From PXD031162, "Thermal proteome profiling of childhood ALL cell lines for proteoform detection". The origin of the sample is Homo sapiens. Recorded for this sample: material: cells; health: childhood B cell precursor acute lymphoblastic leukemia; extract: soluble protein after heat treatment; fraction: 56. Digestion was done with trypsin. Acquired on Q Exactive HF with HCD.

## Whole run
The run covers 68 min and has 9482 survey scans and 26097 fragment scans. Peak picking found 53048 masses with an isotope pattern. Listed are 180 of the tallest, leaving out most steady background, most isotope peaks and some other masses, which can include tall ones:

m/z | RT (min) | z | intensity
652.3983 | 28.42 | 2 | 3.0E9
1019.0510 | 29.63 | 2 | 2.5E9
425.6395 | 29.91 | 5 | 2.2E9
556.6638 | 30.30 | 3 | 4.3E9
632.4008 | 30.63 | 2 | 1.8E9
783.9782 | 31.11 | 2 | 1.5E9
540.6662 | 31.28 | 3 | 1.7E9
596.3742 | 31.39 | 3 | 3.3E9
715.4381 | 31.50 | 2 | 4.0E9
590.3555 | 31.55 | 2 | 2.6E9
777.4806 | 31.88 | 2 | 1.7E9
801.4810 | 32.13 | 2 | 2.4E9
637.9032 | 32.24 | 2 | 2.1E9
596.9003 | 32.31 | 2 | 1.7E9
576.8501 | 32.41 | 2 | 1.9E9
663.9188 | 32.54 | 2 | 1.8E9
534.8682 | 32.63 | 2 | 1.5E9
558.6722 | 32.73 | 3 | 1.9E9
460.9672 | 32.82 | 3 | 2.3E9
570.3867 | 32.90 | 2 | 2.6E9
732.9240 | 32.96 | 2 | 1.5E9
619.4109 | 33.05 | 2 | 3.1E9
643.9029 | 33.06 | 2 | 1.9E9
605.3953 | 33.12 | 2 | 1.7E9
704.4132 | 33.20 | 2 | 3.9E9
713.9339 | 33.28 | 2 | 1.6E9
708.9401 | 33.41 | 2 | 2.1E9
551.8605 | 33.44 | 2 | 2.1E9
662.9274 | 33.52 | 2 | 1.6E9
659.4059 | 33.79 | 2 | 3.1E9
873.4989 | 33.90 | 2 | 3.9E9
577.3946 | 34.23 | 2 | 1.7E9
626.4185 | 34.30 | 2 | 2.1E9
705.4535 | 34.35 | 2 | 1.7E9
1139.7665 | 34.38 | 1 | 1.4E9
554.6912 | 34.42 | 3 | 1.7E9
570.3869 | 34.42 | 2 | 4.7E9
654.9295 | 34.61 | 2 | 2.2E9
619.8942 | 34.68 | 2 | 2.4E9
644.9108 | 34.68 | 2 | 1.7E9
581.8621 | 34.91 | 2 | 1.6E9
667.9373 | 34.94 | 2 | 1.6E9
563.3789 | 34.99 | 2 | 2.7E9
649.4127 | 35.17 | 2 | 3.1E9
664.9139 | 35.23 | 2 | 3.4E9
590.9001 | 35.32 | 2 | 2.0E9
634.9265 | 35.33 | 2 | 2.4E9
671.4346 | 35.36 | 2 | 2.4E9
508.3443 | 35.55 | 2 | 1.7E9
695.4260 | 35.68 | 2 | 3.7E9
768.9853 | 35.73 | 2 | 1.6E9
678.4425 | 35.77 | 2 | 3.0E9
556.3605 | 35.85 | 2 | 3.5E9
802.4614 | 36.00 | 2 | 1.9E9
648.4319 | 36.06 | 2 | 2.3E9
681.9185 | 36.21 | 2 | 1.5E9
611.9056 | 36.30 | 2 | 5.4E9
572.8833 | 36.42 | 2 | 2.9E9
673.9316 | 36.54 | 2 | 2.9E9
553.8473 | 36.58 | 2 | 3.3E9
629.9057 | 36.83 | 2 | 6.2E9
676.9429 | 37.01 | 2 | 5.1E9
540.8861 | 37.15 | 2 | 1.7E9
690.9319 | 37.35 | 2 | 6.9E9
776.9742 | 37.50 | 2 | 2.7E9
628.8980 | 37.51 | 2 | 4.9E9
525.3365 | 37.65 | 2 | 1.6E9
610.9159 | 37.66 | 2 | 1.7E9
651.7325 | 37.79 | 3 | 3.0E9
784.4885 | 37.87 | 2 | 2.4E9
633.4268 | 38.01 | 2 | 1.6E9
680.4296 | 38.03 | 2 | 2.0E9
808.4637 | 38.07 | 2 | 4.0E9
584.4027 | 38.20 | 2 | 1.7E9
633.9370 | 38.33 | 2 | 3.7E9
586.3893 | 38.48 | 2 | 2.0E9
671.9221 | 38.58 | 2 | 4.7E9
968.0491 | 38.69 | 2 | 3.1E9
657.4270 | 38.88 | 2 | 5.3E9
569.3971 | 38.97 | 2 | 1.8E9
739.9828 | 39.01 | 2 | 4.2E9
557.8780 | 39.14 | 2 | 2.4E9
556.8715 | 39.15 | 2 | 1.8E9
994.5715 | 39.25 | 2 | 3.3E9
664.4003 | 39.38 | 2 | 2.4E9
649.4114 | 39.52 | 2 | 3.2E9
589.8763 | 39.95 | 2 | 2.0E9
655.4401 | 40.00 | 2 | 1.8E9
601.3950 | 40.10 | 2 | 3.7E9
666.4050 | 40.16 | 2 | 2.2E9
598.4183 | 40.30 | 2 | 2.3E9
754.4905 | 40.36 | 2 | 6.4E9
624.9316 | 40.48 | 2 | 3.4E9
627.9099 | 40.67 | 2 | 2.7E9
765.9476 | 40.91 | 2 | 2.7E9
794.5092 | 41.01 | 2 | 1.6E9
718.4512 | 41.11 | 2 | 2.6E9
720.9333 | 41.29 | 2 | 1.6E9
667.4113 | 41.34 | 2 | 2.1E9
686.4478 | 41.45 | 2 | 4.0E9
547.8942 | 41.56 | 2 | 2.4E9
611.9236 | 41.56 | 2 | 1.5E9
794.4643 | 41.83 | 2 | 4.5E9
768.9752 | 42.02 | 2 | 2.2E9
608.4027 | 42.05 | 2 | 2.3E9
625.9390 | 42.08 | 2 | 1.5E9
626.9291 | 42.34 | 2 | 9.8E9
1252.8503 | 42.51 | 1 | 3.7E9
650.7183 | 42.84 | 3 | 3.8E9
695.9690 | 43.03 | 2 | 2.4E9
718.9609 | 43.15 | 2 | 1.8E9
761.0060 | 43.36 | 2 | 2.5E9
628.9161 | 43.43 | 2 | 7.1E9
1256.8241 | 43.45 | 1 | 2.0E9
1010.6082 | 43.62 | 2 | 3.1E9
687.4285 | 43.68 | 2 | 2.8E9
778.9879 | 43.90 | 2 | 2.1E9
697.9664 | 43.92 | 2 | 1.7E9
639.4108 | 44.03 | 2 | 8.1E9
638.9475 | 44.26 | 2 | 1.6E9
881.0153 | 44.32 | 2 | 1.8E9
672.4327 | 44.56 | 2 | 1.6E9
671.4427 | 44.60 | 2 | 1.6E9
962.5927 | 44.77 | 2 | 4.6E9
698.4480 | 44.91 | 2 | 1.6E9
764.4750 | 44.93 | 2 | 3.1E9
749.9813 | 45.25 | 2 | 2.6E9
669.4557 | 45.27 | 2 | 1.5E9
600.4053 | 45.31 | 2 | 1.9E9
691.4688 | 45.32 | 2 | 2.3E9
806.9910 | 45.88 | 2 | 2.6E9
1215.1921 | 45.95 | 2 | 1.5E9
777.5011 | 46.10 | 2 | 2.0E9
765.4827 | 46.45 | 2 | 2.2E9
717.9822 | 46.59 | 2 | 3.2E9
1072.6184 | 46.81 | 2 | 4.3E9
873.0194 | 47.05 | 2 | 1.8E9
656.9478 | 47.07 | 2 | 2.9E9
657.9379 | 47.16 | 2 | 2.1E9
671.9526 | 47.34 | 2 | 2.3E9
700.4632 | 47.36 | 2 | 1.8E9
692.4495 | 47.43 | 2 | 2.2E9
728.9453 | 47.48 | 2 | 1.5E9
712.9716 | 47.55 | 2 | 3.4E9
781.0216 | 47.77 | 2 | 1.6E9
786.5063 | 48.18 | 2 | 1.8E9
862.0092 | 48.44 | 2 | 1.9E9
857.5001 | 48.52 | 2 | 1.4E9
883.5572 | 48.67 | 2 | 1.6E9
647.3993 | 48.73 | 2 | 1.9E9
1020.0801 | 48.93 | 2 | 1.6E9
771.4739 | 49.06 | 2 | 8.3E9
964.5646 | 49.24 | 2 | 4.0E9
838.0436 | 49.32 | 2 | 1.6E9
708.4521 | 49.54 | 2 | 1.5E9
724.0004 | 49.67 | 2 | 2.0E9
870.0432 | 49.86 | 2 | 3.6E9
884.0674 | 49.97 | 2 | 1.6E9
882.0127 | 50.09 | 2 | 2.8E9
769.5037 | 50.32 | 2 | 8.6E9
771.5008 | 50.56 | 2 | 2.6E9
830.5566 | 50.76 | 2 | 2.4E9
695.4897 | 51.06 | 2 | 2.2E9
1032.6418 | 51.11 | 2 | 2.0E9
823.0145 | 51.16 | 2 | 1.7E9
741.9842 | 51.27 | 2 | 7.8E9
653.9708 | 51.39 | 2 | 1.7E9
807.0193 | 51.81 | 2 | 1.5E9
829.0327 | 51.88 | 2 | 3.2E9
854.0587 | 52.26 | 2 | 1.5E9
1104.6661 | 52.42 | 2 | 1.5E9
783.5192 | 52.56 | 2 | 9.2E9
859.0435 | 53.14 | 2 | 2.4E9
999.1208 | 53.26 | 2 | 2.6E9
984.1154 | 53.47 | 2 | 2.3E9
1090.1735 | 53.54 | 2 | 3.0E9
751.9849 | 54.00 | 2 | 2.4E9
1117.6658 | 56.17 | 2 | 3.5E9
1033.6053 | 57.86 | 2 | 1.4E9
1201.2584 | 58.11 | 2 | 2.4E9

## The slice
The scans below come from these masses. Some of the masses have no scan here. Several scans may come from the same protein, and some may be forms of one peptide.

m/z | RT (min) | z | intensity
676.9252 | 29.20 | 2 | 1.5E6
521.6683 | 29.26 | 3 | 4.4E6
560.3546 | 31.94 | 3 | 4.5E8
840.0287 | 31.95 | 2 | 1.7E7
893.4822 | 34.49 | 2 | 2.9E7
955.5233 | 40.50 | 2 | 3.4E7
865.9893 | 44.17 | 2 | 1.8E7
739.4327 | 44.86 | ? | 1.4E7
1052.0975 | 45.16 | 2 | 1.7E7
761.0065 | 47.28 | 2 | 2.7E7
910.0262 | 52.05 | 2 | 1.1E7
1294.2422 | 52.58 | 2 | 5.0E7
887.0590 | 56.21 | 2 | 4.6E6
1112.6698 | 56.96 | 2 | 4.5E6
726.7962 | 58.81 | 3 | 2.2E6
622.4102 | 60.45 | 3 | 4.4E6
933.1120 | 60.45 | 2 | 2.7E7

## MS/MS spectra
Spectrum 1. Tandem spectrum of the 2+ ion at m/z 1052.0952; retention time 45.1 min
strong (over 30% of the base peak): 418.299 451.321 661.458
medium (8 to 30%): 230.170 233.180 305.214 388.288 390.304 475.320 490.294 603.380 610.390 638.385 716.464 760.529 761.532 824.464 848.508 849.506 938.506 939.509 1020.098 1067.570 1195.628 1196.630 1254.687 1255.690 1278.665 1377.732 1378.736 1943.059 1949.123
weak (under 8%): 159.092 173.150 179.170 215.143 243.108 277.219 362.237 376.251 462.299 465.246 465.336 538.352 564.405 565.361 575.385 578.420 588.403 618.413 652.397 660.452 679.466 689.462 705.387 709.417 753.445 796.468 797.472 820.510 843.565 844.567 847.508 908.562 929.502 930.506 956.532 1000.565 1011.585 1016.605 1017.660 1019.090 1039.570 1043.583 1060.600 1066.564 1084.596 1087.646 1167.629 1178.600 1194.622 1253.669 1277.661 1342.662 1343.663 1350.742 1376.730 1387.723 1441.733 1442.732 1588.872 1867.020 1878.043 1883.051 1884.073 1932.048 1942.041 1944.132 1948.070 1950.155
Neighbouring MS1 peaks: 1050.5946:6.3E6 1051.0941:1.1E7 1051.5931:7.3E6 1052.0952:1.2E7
Peak identities: 451.321 y1 +K(+304.21); 564.405 y2 +I; 661.458 y3 +P; 760.529 y4 +V; 418.299 b1 +(+304.21)-L; 475.320 b2 +G; 638.385 b3 +Y; 824.464 b4 +W; 938.506 b5 +N; 1066.564 b6 +Q; 1194.622 b7 +Q; 843.565 y5-CH4SO; 1277.661 b8-CH4SO; 1376.730 b9-CH4SO; 390.304 a1; 610.390 a3; 796.468 a4; 1019.090 prec-CH4SO++; 159.092 immonium W; 305.214 cleaved tag; 761.532 y4 isotope; 797.472 a4 isotope; 844.567 y5-CH4SO isotope; 939.509 b5 isotope; 1067.570 b6 isotope; 1195.628 b7 isotope; 1196.630 b7 2nd isotope; 1278.665 b8-CH4SO isotope; 1377.732 b9-CH4SO isotope; 1378.736 b9-CH4SO 2nd isotope
Proposed sequence: (+304.21)-LGYWNQQM(+15.99)VPIK(+304.21) as its M+2 isotope
Reliability: 95%

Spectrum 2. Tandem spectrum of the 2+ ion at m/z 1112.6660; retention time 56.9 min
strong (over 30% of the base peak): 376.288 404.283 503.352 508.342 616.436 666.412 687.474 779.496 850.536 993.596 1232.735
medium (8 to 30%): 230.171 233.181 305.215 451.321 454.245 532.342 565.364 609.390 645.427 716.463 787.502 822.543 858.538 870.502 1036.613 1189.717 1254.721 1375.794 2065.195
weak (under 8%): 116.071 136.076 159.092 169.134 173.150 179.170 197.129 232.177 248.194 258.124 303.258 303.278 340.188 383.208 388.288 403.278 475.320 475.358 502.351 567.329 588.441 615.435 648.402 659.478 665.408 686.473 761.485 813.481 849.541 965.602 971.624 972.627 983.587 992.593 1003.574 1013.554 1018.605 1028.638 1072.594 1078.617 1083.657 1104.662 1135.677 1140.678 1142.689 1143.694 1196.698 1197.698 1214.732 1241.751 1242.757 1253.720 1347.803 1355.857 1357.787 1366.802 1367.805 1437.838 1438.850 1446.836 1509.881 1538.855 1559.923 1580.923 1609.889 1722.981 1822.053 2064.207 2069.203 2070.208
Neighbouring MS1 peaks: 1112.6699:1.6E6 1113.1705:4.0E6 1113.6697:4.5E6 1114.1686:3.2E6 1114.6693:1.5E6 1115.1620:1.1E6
Peak identities: 451.321 y1 +K(+304.21); 508.342 y2 +G; 565.364 y3 +G; 666.412 y4 +T; 813.481 y5 +F; 870.502 y6 +G; 983.587 y7 +L; 1196.698 y10 +GGV; 1253.720 y11 +G; 1366.802 y12 +L; 1437.838 y13 +A; 404.283 b1 +(+304.21)-V; 475.320 b2 +A; 532.342 b3 +G; 645.427 b4 +I; 716.463 b5 +A; 787.502 b6 +A; 858.538 b7 +A; 971.624 b8 +L; 1028.638 b9 +G; 1142.689 b11 +GG; 1241.751 b12 +V; 648.402 y4-H2O; 376.288 a1; 305.215 cleaved tag; 972.627 b8 isotope; 1143.694 b11 isotope; 1242.757 b12 isotope; 1367.805 y12 isotope
Proposed sequence: (+304.21)-VAGIAAALGGGVLGFTGGK(+304.21)
Reliability: 99%

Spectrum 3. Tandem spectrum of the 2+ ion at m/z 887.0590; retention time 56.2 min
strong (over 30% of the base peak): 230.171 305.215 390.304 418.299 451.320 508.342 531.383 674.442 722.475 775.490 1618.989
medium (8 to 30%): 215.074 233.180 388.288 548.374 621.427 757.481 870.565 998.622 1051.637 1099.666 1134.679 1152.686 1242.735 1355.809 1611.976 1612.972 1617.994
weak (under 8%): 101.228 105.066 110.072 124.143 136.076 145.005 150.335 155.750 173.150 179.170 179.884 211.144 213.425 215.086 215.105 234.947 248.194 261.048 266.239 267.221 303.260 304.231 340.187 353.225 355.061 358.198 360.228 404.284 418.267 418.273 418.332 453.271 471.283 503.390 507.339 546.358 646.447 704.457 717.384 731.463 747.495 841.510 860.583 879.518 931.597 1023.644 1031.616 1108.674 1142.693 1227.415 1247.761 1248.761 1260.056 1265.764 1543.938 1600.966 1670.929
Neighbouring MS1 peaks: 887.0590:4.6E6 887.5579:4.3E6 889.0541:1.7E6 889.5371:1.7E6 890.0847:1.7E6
Peak identities: 451.320 y1 +K(+304.21); 508.342 y2 +G; 621.427 y3 +L; 722.475 y4 +T; 998.622 y6 +LY; 1099.666 y7 +T; 1242.735 y8 +E(+14.02); 1355.809 y9 +L; 418.299 b1 +(+304.21)-I; 531.383 b2 +L; 674.442 b3 +E(+14.02); 775.490 b4 +T; 1051.637 b6 +LY; 1152.686 b7 +T; 1265.764 b8 +L; 704.457 y4-H2O; 757.481 b4-H2O; 870.565 b5-H2O; 1134.679 b7-H2O; 1247.761 b8-H2O; 390.304 a1; 503.390 a2; 646.447 a3; 747.495 a4; 1023.644 a6; 340.187 internal LE(+14.02)T-H2O; 358.198 internal LE(+14.02)T; 471.283 internal LE(+14.02)TL; 136.076 immonium Y; 305.215 cleaved tag; 1248.761 b8-H2O isotope
Proposed sequence: (+304.21)-ILE(+14.02)TLYTLGK(+304.21)
Reliability: 90%

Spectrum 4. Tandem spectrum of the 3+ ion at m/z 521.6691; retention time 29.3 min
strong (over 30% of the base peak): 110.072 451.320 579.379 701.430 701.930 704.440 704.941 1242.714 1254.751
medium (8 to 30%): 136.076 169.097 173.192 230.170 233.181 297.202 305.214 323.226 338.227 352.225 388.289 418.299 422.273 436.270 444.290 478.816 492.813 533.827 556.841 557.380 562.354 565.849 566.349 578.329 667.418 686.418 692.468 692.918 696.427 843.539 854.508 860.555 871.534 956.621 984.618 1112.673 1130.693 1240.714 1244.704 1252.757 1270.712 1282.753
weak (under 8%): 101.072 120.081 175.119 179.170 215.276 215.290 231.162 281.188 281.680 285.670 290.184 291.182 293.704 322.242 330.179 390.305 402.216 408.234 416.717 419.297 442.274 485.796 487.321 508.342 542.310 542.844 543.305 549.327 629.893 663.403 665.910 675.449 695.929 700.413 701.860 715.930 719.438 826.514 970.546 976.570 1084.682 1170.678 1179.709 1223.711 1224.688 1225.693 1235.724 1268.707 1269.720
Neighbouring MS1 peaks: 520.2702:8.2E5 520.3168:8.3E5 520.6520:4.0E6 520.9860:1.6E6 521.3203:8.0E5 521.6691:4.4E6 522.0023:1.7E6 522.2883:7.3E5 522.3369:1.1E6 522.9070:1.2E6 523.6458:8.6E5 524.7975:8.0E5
Peak identities: 451.320 y1 +K(+304.21); 579.379 y2 +Q; 692.468 y3 +I; 860.555 y5 +PA; 231.162 b1++ +(+304.21)-R; 352.225 b3++ +LE; 871.534 b5 +PA; 436.270 b5++; 984.618 b6 +I; 492.813 b6++; 1112.673 b7 +Q; 556.841 b7++; 562.354 y2-NH3; 281.680 y2-NH3++; 542.844 y7-H2O++; 686.418 b3-NH3; 854.508 b5-NH3; 675.449 a3; 843.539 a5; 956.621 a6; 1084.682 a7; 101.072 immonium Q; 305.214 cleaved tag
Proposed sequence: (+304.21)-RLEPAIQK(+304.21)
Reliability: 98%

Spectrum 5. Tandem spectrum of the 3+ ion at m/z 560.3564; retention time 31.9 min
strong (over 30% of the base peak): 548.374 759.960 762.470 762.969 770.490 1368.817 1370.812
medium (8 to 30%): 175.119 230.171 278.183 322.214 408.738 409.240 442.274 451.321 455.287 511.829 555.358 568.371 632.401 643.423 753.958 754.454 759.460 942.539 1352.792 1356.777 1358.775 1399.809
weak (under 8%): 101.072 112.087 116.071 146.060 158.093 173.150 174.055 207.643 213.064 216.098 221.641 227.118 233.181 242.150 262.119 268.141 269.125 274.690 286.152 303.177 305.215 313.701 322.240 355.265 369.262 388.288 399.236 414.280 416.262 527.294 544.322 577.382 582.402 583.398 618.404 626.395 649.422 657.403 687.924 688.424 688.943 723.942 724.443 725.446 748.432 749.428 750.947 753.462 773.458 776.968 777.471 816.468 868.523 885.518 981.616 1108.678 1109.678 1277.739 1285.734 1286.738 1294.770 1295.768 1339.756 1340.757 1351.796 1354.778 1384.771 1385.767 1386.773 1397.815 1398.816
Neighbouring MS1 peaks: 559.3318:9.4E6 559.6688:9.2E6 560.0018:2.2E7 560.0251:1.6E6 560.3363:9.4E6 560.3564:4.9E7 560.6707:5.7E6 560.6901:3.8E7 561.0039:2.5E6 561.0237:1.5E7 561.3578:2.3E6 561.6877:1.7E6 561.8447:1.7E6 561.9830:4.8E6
Peak identities: 175.119 y1 +R; 303.177 y2 +Q; 416.262 y3 +L; 544.322 y4 +Q; 657.403 y5 +I; 770.490 y6 +I; 885.518 y7 +D; 942.539 y8 +G; 369.262 b1++ +(+304.21)-K(+304.21); 455.287 b3++ +GD; 511.829 b4++ +I; 568.371 b5++ +I; 632.401 b6++ +Q; 688.943 b7++ +L; 158.093 y1-NH3; 286.152 y2-NH3; 399.236 y3-NH3; 527.294 y4-NH3; 753.462 y6-NH3; 101.072 immonium Q; 112.087 immonium R-NH3; 305.215 cleaved tag
Proposed sequence: (+304.21)-K(+304.21)GDIIQLQR
Reliability: 99%

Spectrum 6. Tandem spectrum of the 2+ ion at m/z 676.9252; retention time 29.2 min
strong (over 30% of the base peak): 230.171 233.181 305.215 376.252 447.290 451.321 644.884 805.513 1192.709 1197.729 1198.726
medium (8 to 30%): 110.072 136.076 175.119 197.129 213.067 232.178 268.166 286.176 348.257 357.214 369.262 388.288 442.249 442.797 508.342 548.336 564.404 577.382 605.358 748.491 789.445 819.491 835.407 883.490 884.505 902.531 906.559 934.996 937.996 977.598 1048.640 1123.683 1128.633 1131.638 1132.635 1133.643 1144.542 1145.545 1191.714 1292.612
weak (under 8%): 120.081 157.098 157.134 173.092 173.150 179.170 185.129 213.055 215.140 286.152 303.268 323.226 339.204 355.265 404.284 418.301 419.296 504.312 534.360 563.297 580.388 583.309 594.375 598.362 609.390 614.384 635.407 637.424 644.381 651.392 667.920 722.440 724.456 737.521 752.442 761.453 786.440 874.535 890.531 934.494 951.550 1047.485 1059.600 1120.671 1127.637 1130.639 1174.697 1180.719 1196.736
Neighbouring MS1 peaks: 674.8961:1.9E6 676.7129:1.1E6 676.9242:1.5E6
Peak identities: 451.321 y1 +K(+304.21); 564.404 y2 +I; 748.491 y4 +PS; 805.513 y5 +G; 906.559 y6 +T; 977.598 y7 +A; 376.252 b1 +(+304.21)-A; 447.290 b2 +A; 548.336 b3 +T; 605.358 b4 +G; 789.445 b6 +PS; 902.531 b7 +I; 348.257 a1; 419.296 a2; 761.453 a6; 874.535 a7; 667.920 prec-H2O++; 305.215 cleaved tag
Proposed sequence: (+304.21)-AATGPSIK(+304.21)
Reliability: 99%

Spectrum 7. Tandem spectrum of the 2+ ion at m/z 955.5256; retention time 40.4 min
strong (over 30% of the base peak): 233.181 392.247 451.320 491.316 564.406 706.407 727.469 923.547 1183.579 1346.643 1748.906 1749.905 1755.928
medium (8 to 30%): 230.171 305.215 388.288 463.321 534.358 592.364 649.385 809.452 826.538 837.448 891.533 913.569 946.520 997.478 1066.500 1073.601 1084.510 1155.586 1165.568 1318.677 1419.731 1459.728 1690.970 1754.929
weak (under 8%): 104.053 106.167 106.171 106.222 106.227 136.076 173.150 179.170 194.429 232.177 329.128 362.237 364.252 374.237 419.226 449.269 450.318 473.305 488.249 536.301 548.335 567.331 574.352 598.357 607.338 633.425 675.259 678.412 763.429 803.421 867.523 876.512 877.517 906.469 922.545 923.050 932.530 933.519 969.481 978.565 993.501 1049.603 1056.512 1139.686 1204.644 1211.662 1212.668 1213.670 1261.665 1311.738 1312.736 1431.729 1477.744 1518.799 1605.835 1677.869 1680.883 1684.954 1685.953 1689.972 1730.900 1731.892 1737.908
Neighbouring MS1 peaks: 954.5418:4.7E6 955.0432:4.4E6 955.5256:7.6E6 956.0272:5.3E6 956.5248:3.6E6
Peak identities: 451.320 y1 +K(+304.21); 564.406 y2 +L; 727.469 y3 +Y; 826.538 y4 +V; 913.569 y5 +S; 1073.601 y6 +C(+57.02); 1204.644 y7 +M; 1261.665 y8 +G; 1318.677 y9 +G; 1419.731 y10 +T; 1518.799 y11 +V; 392.247 b1 +(+304.21)-S; 491.316 b2 +V; 592.364 b3 +T; 649.385 b4 +G; 706.407 b5 +G; 837.448 b6 +M; 997.478 b7 +C(+57.02); 1084.510 b8 +S; 1183.579 b9 +V; 1346.643 b10 +Y; 1459.728 b11 +L; 473.305 b2-H2O; 574.352 b3-H2O; 1066.500 b8-H2O; 1165.568 b9-H2O; 364.252 a1; 463.321 a2; 678.412 a5; 809.452 a6; 969.481 a7; 1056.512 a8; 1155.586 a9; 1431.729 a11; 946.520 prec-H2O++; 104.053 immonium M; 136.076 immonium Y; 305.215 cleaved tag
Proposed sequence: (+304.21)-SVTGGMC(+57.02)SVYLK(+304.21)
Reliability: 99%

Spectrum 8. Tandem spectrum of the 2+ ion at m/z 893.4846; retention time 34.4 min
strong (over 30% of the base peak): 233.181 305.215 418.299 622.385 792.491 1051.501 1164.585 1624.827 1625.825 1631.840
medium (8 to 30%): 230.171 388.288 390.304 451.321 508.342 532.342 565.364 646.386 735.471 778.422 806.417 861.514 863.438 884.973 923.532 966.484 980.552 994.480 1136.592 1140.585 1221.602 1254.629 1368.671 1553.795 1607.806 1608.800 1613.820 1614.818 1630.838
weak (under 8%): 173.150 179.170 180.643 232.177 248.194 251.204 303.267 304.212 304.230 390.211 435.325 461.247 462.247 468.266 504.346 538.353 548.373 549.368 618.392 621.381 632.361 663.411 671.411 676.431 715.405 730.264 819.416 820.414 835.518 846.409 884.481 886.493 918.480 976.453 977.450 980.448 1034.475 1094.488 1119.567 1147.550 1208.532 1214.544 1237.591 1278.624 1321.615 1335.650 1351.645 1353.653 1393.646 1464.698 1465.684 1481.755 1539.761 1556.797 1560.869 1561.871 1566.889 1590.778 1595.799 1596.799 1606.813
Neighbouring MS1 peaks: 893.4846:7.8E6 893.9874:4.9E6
Peak identities: 451.321 y1 +K(+304.21); 508.342 y2 +G; 565.364 y3 +G; 622.385 y4 +G; 735.471 y5 +I; 792.491 y6 +G; 923.532 y7 +M; 980.552 y8 +G; 1140.585 y9 +C(+57.02); 1254.629 y10 +N; 1368.671 y11 +N; 418.299 b1 +(+304.21)-L; 532.342 b2 +N; 646.386 b3 +N; 806.417 b4 +C(+57.02); 863.438 b5 +G; 994.480 b6 +M; 1051.501 b7 +G; 1164.585 b8 +I; 1221.602 b9 +G; 1278.624 b10 +G; 1335.650 b11 +G; 1237.591 y10-NH3; 1351.645 y11-NH3; 846.409 b5-NH3; 977.450 b6-NH3; 1034.475 b7-NH3; 1147.550 b8-NH3; 390.304 a1; 504.346 a2; 618.392 a3; 778.422 a4; 966.484 a6; 1136.592 a8; 884.481 prec-H2O++; 884.973 prec-NH3++; 305.215 cleaved tag
Proposed sequence: (+304.21)-LNNC(+57.02)GMGIGGGK(+304.21)
Reliability: 99%

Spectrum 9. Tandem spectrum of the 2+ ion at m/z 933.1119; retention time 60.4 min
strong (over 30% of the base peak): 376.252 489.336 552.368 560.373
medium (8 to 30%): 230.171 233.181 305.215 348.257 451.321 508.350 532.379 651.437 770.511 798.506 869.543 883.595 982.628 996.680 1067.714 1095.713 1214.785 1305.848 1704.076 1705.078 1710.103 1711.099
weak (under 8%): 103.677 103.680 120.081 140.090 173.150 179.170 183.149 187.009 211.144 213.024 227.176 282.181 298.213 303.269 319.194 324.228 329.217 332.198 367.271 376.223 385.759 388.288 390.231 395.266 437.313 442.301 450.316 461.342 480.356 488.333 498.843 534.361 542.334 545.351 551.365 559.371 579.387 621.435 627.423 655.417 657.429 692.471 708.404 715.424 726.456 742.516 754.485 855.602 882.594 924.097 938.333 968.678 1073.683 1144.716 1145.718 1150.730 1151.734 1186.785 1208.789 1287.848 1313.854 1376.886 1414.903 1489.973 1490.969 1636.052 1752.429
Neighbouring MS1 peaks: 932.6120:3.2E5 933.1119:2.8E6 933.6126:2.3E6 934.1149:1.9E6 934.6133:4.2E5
Peak identities: 451.321 y1 +K(+304.21); 552.368 y2 +T; 651.437 y3 +V; 798.506 y4 +F; 869.543 y5 +A; 982.628 y6 +L; 1095.713 y7 +L; 1208.789 y8 +L; 1305.848 y9 +P; 1376.886 y10 +A; 1489.973 y11 +L; 376.252 b1 +(+304.21)-A; 489.336 b2 +L; 560.373 b3 +A; 657.429 b4 +P; 770.511 b5 +L; 883.595 b6 +L; 996.680 b7 +L; 1067.714 b8 +A; 1214.785 b9 +F; 1313.854 b10 +V; 1414.903 b11 +T; 534.361 y2-H2O; 1287.848 y9-H2O; 348.257 a1; 461.342 a2; 532.379 a3; 742.516 a5; 855.602 a6; 968.678 a7; 1186.785 a9; 924.097 prec-H2O++; 183.149 internal PL-CO; 211.144 internal PL; 227.176 internal LL; 282.181 internal LAP; 298.213 internal LLA; 324.228 internal PLL; 332.198 internal LAF; 395.266 internal LAPL; 437.313 internal PLLL; 508.350 internal PLLLA; 655.417 internal PLLLAF; 120.081 immonium F; 305.215 cleaved tag; 1490.969 y11 isotope
Proposed sequence: (+304.21)-ALAPLLLAFVTK(+304.21)
Reliability: 99%

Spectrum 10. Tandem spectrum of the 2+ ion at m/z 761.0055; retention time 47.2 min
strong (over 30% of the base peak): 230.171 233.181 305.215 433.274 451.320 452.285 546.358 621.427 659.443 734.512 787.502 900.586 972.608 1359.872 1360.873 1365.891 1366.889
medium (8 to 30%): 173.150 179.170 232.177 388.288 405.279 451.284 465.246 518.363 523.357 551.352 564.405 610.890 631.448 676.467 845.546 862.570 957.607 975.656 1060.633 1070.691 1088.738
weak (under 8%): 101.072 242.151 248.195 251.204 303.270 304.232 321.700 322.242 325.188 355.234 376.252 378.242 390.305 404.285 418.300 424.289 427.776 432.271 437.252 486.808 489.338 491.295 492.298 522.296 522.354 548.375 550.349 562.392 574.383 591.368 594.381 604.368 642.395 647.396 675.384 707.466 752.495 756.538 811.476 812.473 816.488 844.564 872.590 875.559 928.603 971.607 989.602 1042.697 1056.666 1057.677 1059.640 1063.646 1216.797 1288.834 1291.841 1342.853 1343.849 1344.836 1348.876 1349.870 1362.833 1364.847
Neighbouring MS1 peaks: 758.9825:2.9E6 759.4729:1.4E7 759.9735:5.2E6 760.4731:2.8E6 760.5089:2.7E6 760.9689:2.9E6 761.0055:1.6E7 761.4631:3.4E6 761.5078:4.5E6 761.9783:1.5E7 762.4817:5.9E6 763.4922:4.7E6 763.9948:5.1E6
Peak identities: 451.320 y1 +K(+304.21); 564.405 y2 +L; 621.427 y3 +G; 734.512 y4 +I; 862.570 y5 +Q; 975.656 y6 +L; 1088.738 y7 +L; 433.274 b1 +(+304.21)-Q; 546.358 b2 +L; 659.443 b3 +L; 787.502 b4 +Q; 900.586 b5 +I; 957.607 b6 +G; 1070.691 b7 +L; 845.546 y5-NH3; 405.279 a1; 518.363 a2; 631.448 a3; 872.590 a5; 1042.697 a7; 752.495 prec-NH3++; 242.151 internal LQ; 355.234 internal LLQ; 101.072 immonium Q; 305.215 cleaved tag
Proposed sequence: (+304.21)-QLLQIGLK(+304.21)
Reliability: 99%

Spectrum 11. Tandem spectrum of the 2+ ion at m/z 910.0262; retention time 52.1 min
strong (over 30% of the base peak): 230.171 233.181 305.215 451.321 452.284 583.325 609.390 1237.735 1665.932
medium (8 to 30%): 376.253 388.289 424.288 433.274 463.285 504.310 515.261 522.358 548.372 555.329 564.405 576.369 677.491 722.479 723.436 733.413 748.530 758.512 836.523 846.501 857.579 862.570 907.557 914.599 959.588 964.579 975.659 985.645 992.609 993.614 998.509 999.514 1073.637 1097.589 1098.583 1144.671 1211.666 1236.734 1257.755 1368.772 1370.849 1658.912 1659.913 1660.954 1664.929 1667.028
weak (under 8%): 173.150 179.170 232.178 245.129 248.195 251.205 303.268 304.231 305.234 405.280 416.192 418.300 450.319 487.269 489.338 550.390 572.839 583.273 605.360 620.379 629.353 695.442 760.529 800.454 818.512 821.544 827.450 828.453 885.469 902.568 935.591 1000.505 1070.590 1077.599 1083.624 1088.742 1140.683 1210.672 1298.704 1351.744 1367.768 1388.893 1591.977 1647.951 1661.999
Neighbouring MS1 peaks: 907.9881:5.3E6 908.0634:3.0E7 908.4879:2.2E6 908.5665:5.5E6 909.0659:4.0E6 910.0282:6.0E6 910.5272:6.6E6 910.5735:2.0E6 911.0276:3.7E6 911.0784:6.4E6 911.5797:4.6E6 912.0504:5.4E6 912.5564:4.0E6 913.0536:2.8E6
Peak identities: 451.321 y1 +K(+304.21); 522.358 y2 +A; 609.390 y3 +S; 722.479 y4 +I; 821.544 y5 +V; 935.591 y6 +N; 992.609 y7 +G; 1236.734 y9 +PF; 1367.768 y10 +M; 452.284 b1 +(+304.21)-F; 583.325 b2 +M; 827.450 b4 +PF; 998.509 b6 +GN; 1097.589 b7 +V; 1210.672 b8 +I; 424.288 a1; 555.329 a2; 416.192 internal PFGN; 515.261 internal PFGNV; 305.215 cleaved tag; 993.614 y7 isotope; 999.514 b6 isotope
Proposed sequence: (+304.21)-FMPFGNVISAK(+304.21)
Reliability: 99%

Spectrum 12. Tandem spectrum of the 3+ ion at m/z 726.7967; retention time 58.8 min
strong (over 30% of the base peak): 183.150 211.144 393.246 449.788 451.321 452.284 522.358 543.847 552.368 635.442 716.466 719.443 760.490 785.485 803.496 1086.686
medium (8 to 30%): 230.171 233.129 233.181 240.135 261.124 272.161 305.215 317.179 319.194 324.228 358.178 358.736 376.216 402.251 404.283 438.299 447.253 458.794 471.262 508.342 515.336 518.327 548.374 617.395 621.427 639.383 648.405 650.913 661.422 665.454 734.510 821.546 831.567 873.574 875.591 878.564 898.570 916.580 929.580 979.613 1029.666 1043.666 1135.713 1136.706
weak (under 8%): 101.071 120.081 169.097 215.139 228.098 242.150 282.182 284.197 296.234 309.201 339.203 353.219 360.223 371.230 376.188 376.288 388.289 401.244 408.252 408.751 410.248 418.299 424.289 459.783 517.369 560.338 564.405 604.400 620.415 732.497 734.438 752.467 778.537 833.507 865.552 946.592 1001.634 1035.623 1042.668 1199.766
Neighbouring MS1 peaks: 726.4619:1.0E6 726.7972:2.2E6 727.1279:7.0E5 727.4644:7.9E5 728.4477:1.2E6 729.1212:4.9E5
Peak identities: 451.321 y1 +K(+304.21); 522.358 y2 +A; 635.442 y3 +L; 734.510 y4 +V; 821.546 y5 +S; 878.564 y6 +G; 979.613 y7 +T; 404.283 b1 +(+304.21)-V; 518.327 b2 +N; 617.395 b3 +V; 716.466 b4 +V; 803.496 b5 +S; 916.580 b6 +I; 1029.666 b7 +L; 1086.686 b8 +G; 1199.766 b9 +I; 785.485 b5-H2O; 898.570 b6-H2O; 376.288 a1; 272.161 internal GIT; 284.197 internal ILG; 371.230 internal SILG; 305.215 cleaved tag
Proposed sequence: (+304.21)-VNVVSILGITGSVLAK(+304.21)
Reliability: 99%

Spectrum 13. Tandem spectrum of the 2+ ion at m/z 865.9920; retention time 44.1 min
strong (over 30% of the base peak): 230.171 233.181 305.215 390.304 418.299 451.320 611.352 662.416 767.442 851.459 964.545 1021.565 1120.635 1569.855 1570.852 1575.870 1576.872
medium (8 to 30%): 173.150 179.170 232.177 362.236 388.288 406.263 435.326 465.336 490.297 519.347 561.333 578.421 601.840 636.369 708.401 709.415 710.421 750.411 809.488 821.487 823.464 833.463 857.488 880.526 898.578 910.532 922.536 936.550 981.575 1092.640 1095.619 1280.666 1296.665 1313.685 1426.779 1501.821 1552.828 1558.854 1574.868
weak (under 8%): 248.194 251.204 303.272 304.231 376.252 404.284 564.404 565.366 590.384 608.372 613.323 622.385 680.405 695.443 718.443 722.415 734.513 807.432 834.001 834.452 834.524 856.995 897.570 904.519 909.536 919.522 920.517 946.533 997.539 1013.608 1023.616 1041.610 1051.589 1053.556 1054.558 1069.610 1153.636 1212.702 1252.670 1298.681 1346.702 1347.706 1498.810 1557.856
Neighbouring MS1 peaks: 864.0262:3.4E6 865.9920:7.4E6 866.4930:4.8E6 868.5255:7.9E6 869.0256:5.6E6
Peak identities: 451.320 y1 +K(+304.21); 611.352 y2 +C(+57.02); 710.421 y3 +V; 767.442 y4 +G; 880.526 y5 +L; 981.575 y6 +T; 1095.619 y7 +N; 1313.685 y8 +W(+31.99); 418.299 b1 +(+304.21)-L; 636.369 b2 +W(+31.99); 750.411 b3 +N; 851.459 b4 +T; 964.545 b5 +L; 1021.565 b6 +G; 1120.635 b7 +V; 1280.666 b8 +C(+57.02); 1296.665 y8-NH3; 946.533 b5-H2O; 390.304 a1; 608.372 a2; 722.415 a3; 823.464 a4; 936.550 a5; 1092.640 a7; 1252.670 a8; 856.995 prec-H2O++; 857.488 prec-NH3++; 305.215 cleaved tag
Proposed sequence: (+304.21)-LW(+31.99)NTLGVC(+57.02)K(+304.21)
Reliability: 90%

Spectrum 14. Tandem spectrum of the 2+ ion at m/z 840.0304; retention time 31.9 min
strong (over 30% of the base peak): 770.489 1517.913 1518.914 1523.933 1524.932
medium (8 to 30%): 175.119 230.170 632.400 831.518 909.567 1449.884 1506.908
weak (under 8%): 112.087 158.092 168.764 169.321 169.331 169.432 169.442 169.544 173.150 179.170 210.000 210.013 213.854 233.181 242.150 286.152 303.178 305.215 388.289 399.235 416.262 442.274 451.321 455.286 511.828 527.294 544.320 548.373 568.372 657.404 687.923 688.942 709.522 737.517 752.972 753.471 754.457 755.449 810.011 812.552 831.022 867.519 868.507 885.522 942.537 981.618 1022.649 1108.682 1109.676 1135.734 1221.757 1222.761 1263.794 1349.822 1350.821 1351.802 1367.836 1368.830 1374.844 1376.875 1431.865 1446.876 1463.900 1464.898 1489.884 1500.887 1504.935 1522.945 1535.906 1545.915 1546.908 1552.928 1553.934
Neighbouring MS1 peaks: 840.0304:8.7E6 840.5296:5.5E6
The same neutral mass as scan 5, at another charge and at about the same time. Recurring here: that scan's y1, y2, y3, y4, y5, y6, y7 and y8.
Peak identities: 175.119 y1 +R; 303.178 y2 +Q; 416.262 y3 +L; 544.320 y4 +Q; 657.404 y5 +I; 770.489 y6 +I; 885.522 y7 +D; 942.537 y8 +G; 737.517 b1 +(+304.21)-K(+304.21); 909.567 b3 +GD; 1022.649 b4 +I; 511.828 b4++; 1135.734 b5 +I; 568.372 b5++; 1263.794 b6 +Q; 632.400 b6++; 1376.875 b7 +L; 688.942 b7++; 1504.935 b8 +Q; 752.972 b8++; 158.092 y1-NH3; 286.152 y2-NH3; 399.235 y3-NH3; 527.294 y4-NH3; 709.522 a1; 831.022 prec-H2O++; 831.518 prec-NH3++; 112.087 immonium R-NH3; 305.215 cleaved tag; 753.471 b8++ isotope
Proposed sequence: (+304.21)-K(+304.21)GDIIQLQR
Reliability: 99%

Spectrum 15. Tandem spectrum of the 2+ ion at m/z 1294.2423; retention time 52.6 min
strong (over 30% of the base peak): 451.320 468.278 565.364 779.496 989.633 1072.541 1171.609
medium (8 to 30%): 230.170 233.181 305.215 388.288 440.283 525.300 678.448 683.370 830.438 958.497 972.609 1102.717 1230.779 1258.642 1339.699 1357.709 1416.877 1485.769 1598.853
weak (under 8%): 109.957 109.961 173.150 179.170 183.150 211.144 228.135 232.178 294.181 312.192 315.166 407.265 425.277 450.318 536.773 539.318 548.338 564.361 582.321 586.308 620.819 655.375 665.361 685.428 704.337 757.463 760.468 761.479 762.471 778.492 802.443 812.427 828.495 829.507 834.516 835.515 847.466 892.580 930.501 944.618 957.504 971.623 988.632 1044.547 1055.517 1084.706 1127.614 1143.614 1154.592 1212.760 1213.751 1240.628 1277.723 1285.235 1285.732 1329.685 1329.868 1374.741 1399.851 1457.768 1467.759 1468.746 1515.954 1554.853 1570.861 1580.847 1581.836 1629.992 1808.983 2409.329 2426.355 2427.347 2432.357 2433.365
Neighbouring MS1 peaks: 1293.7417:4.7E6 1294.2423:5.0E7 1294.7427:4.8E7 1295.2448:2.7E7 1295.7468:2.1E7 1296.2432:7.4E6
Peak identities: 451.320 y1 +K(+304.21); 565.364 y2 +N; 678.448 y3 +L; 779.496 y4 +T; 892.580 y5 +I; 989.633 y6 +P; 1102.717 y7 +L; 1230.779 y8 +Q; 1416.877 y10 +SV; 1515.954 y11 +V; 1629.992 y12 +N; 468.278 b1 +(+304.21)-Y; 525.300 b2 +G; 582.321 b3 +G; 683.370 b4 +T; 830.438 b5 +F; 958.497 b6 +Q; 1072.541 b7 +N; 1171.609 b8 +V; 1258.642 b9 +S; 1357.709 b10 +V; 1485.769 b11 +Q; 1598.853 b12 +L; 1808.983 b14 +PI; 548.338 y2-NH3; 761.479 y4-H2O; 762.471 y4-NH3; 971.623 y6-H2O; 972.609 y6-NH3; 1084.706 y7-H2O; 1212.760 y8-H2O; 1213.751 y8-NH3; 1399.851 y10-NH3; 665.361 b4-H2O; 812.427 b5-H2O; 1055.517 b7-NH3; 1154.592 b8-NH3; 1240.628 b9-H2O; 1339.699 b10-H2O; 1467.759 b11-H2O; 1468.746 b11-NH3; 1580.847 b12-H2O; 1581.836 b12-NH3; 440.283 a1; 655.375 a4; 802.443 a5; 930.501 a6; 1044.547 a7; 1143.614 a8; 1457.768 a11; 1570.861 a12; 1285.235 prec-H2O++; 1285.732 prec-NH3++; 183.150 internal LP-CO; 211.144 internal LP; 228.135 internal VQ; 294.181 internal PIT-H2O; 312.192 internal PIT; 315.166 internal SVQ; 425.277 internal LPIT; 539.318 internal PITLN; 305.215 cleaved tag
Proposed sequence: (+304.21)-YGGTFQNVSVQLPITLNK(+304.21)
Reliability: 99%

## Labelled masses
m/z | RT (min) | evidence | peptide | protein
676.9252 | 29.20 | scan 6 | (+304.21)-AATGPSIK(+304.21) | RACK1
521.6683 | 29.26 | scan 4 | (+304.21)-RLEPAIQK(+304.21) | STX17
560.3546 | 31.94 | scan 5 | (+304.21)-K(+304.21)GDIIQLQR | EPRS1
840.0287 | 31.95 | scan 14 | (+304.21)-K(+304.21)GDIIQLQR | EPRS1
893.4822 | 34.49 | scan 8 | (+304.21)-LNNC(+57.02)GMGIGGGK(+304.21) | RANGAP1
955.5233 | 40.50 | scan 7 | (+304.21)-SVTGGMC(+57.02)SVYLK(+304.21) | SUPT5H
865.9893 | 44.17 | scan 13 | (+304.21)-LW(+31.99)NTLGVC(+57.02)K(+304.21) | RACK1
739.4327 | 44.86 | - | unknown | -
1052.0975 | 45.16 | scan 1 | (+304.21)-LGYWNQQM(+15.99)VPIK(+304.21) as its M+2 isotope | SUPT5H
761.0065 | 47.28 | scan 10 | (+304.21)-QLLQIGLK(+304.21) | AP2A2
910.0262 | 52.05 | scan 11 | (+304.21)-FMPFGNVISAK(+304.21) | CELF2
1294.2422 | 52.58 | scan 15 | (+304.21)-YGGTFQNVSVQLPITLNK(+304.21) | AP2A2
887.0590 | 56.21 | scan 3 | (+304.21)-ILE(+14.02)TLYTLGK(+304.21) | FHIP2A
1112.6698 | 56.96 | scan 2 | (+304.21)-VAGIAAALGGGVLGFTGGK(+304.21) | STX17
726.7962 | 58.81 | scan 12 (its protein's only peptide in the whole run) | (+304.21)-VNVVSILGITGSVLAK(+304.21) | HEATR3 (rests on one peptide)
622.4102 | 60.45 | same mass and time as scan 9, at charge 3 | (+304.21)-ALAPLLLAFVTK(+304.21) | RANGAP1
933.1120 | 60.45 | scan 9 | (+304.21)-ALAPLLLAFVTK(+304.21) | RANGAP1

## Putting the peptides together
- Scans 1 and 7: 2 peptides of Transcription elongation factor SPT5 (SUPT5H, O00267). These scans cover residues 247-258 and 1006-1017 of its 1087 residues.
- Scans 2 and 4: 2 peptides of Syntaxin-17 (STX17, P56962). These scans cover residues 12-19 and 255-273 of its 302 residues.
- Scans 6 and 13: 2 peptides of Small ribosomal subunit protein RACK1 (RACK1, P63244). These scans cover residues 131-139 and 250-257 of its 317 residues.
- Scans 8 and 9: 2 peptides of Ran GTPase-activating protein 1 (RANGAP1, P46060). These scans cover residues 149-160 and 554-565 of its 587 residues.
- Scans 10 and 15: 2 peptides of AP-2 complex subunit alpha-2 (AP2A2, O94973). These scans cover residues 721-728 and 808-825 of its 939 residues.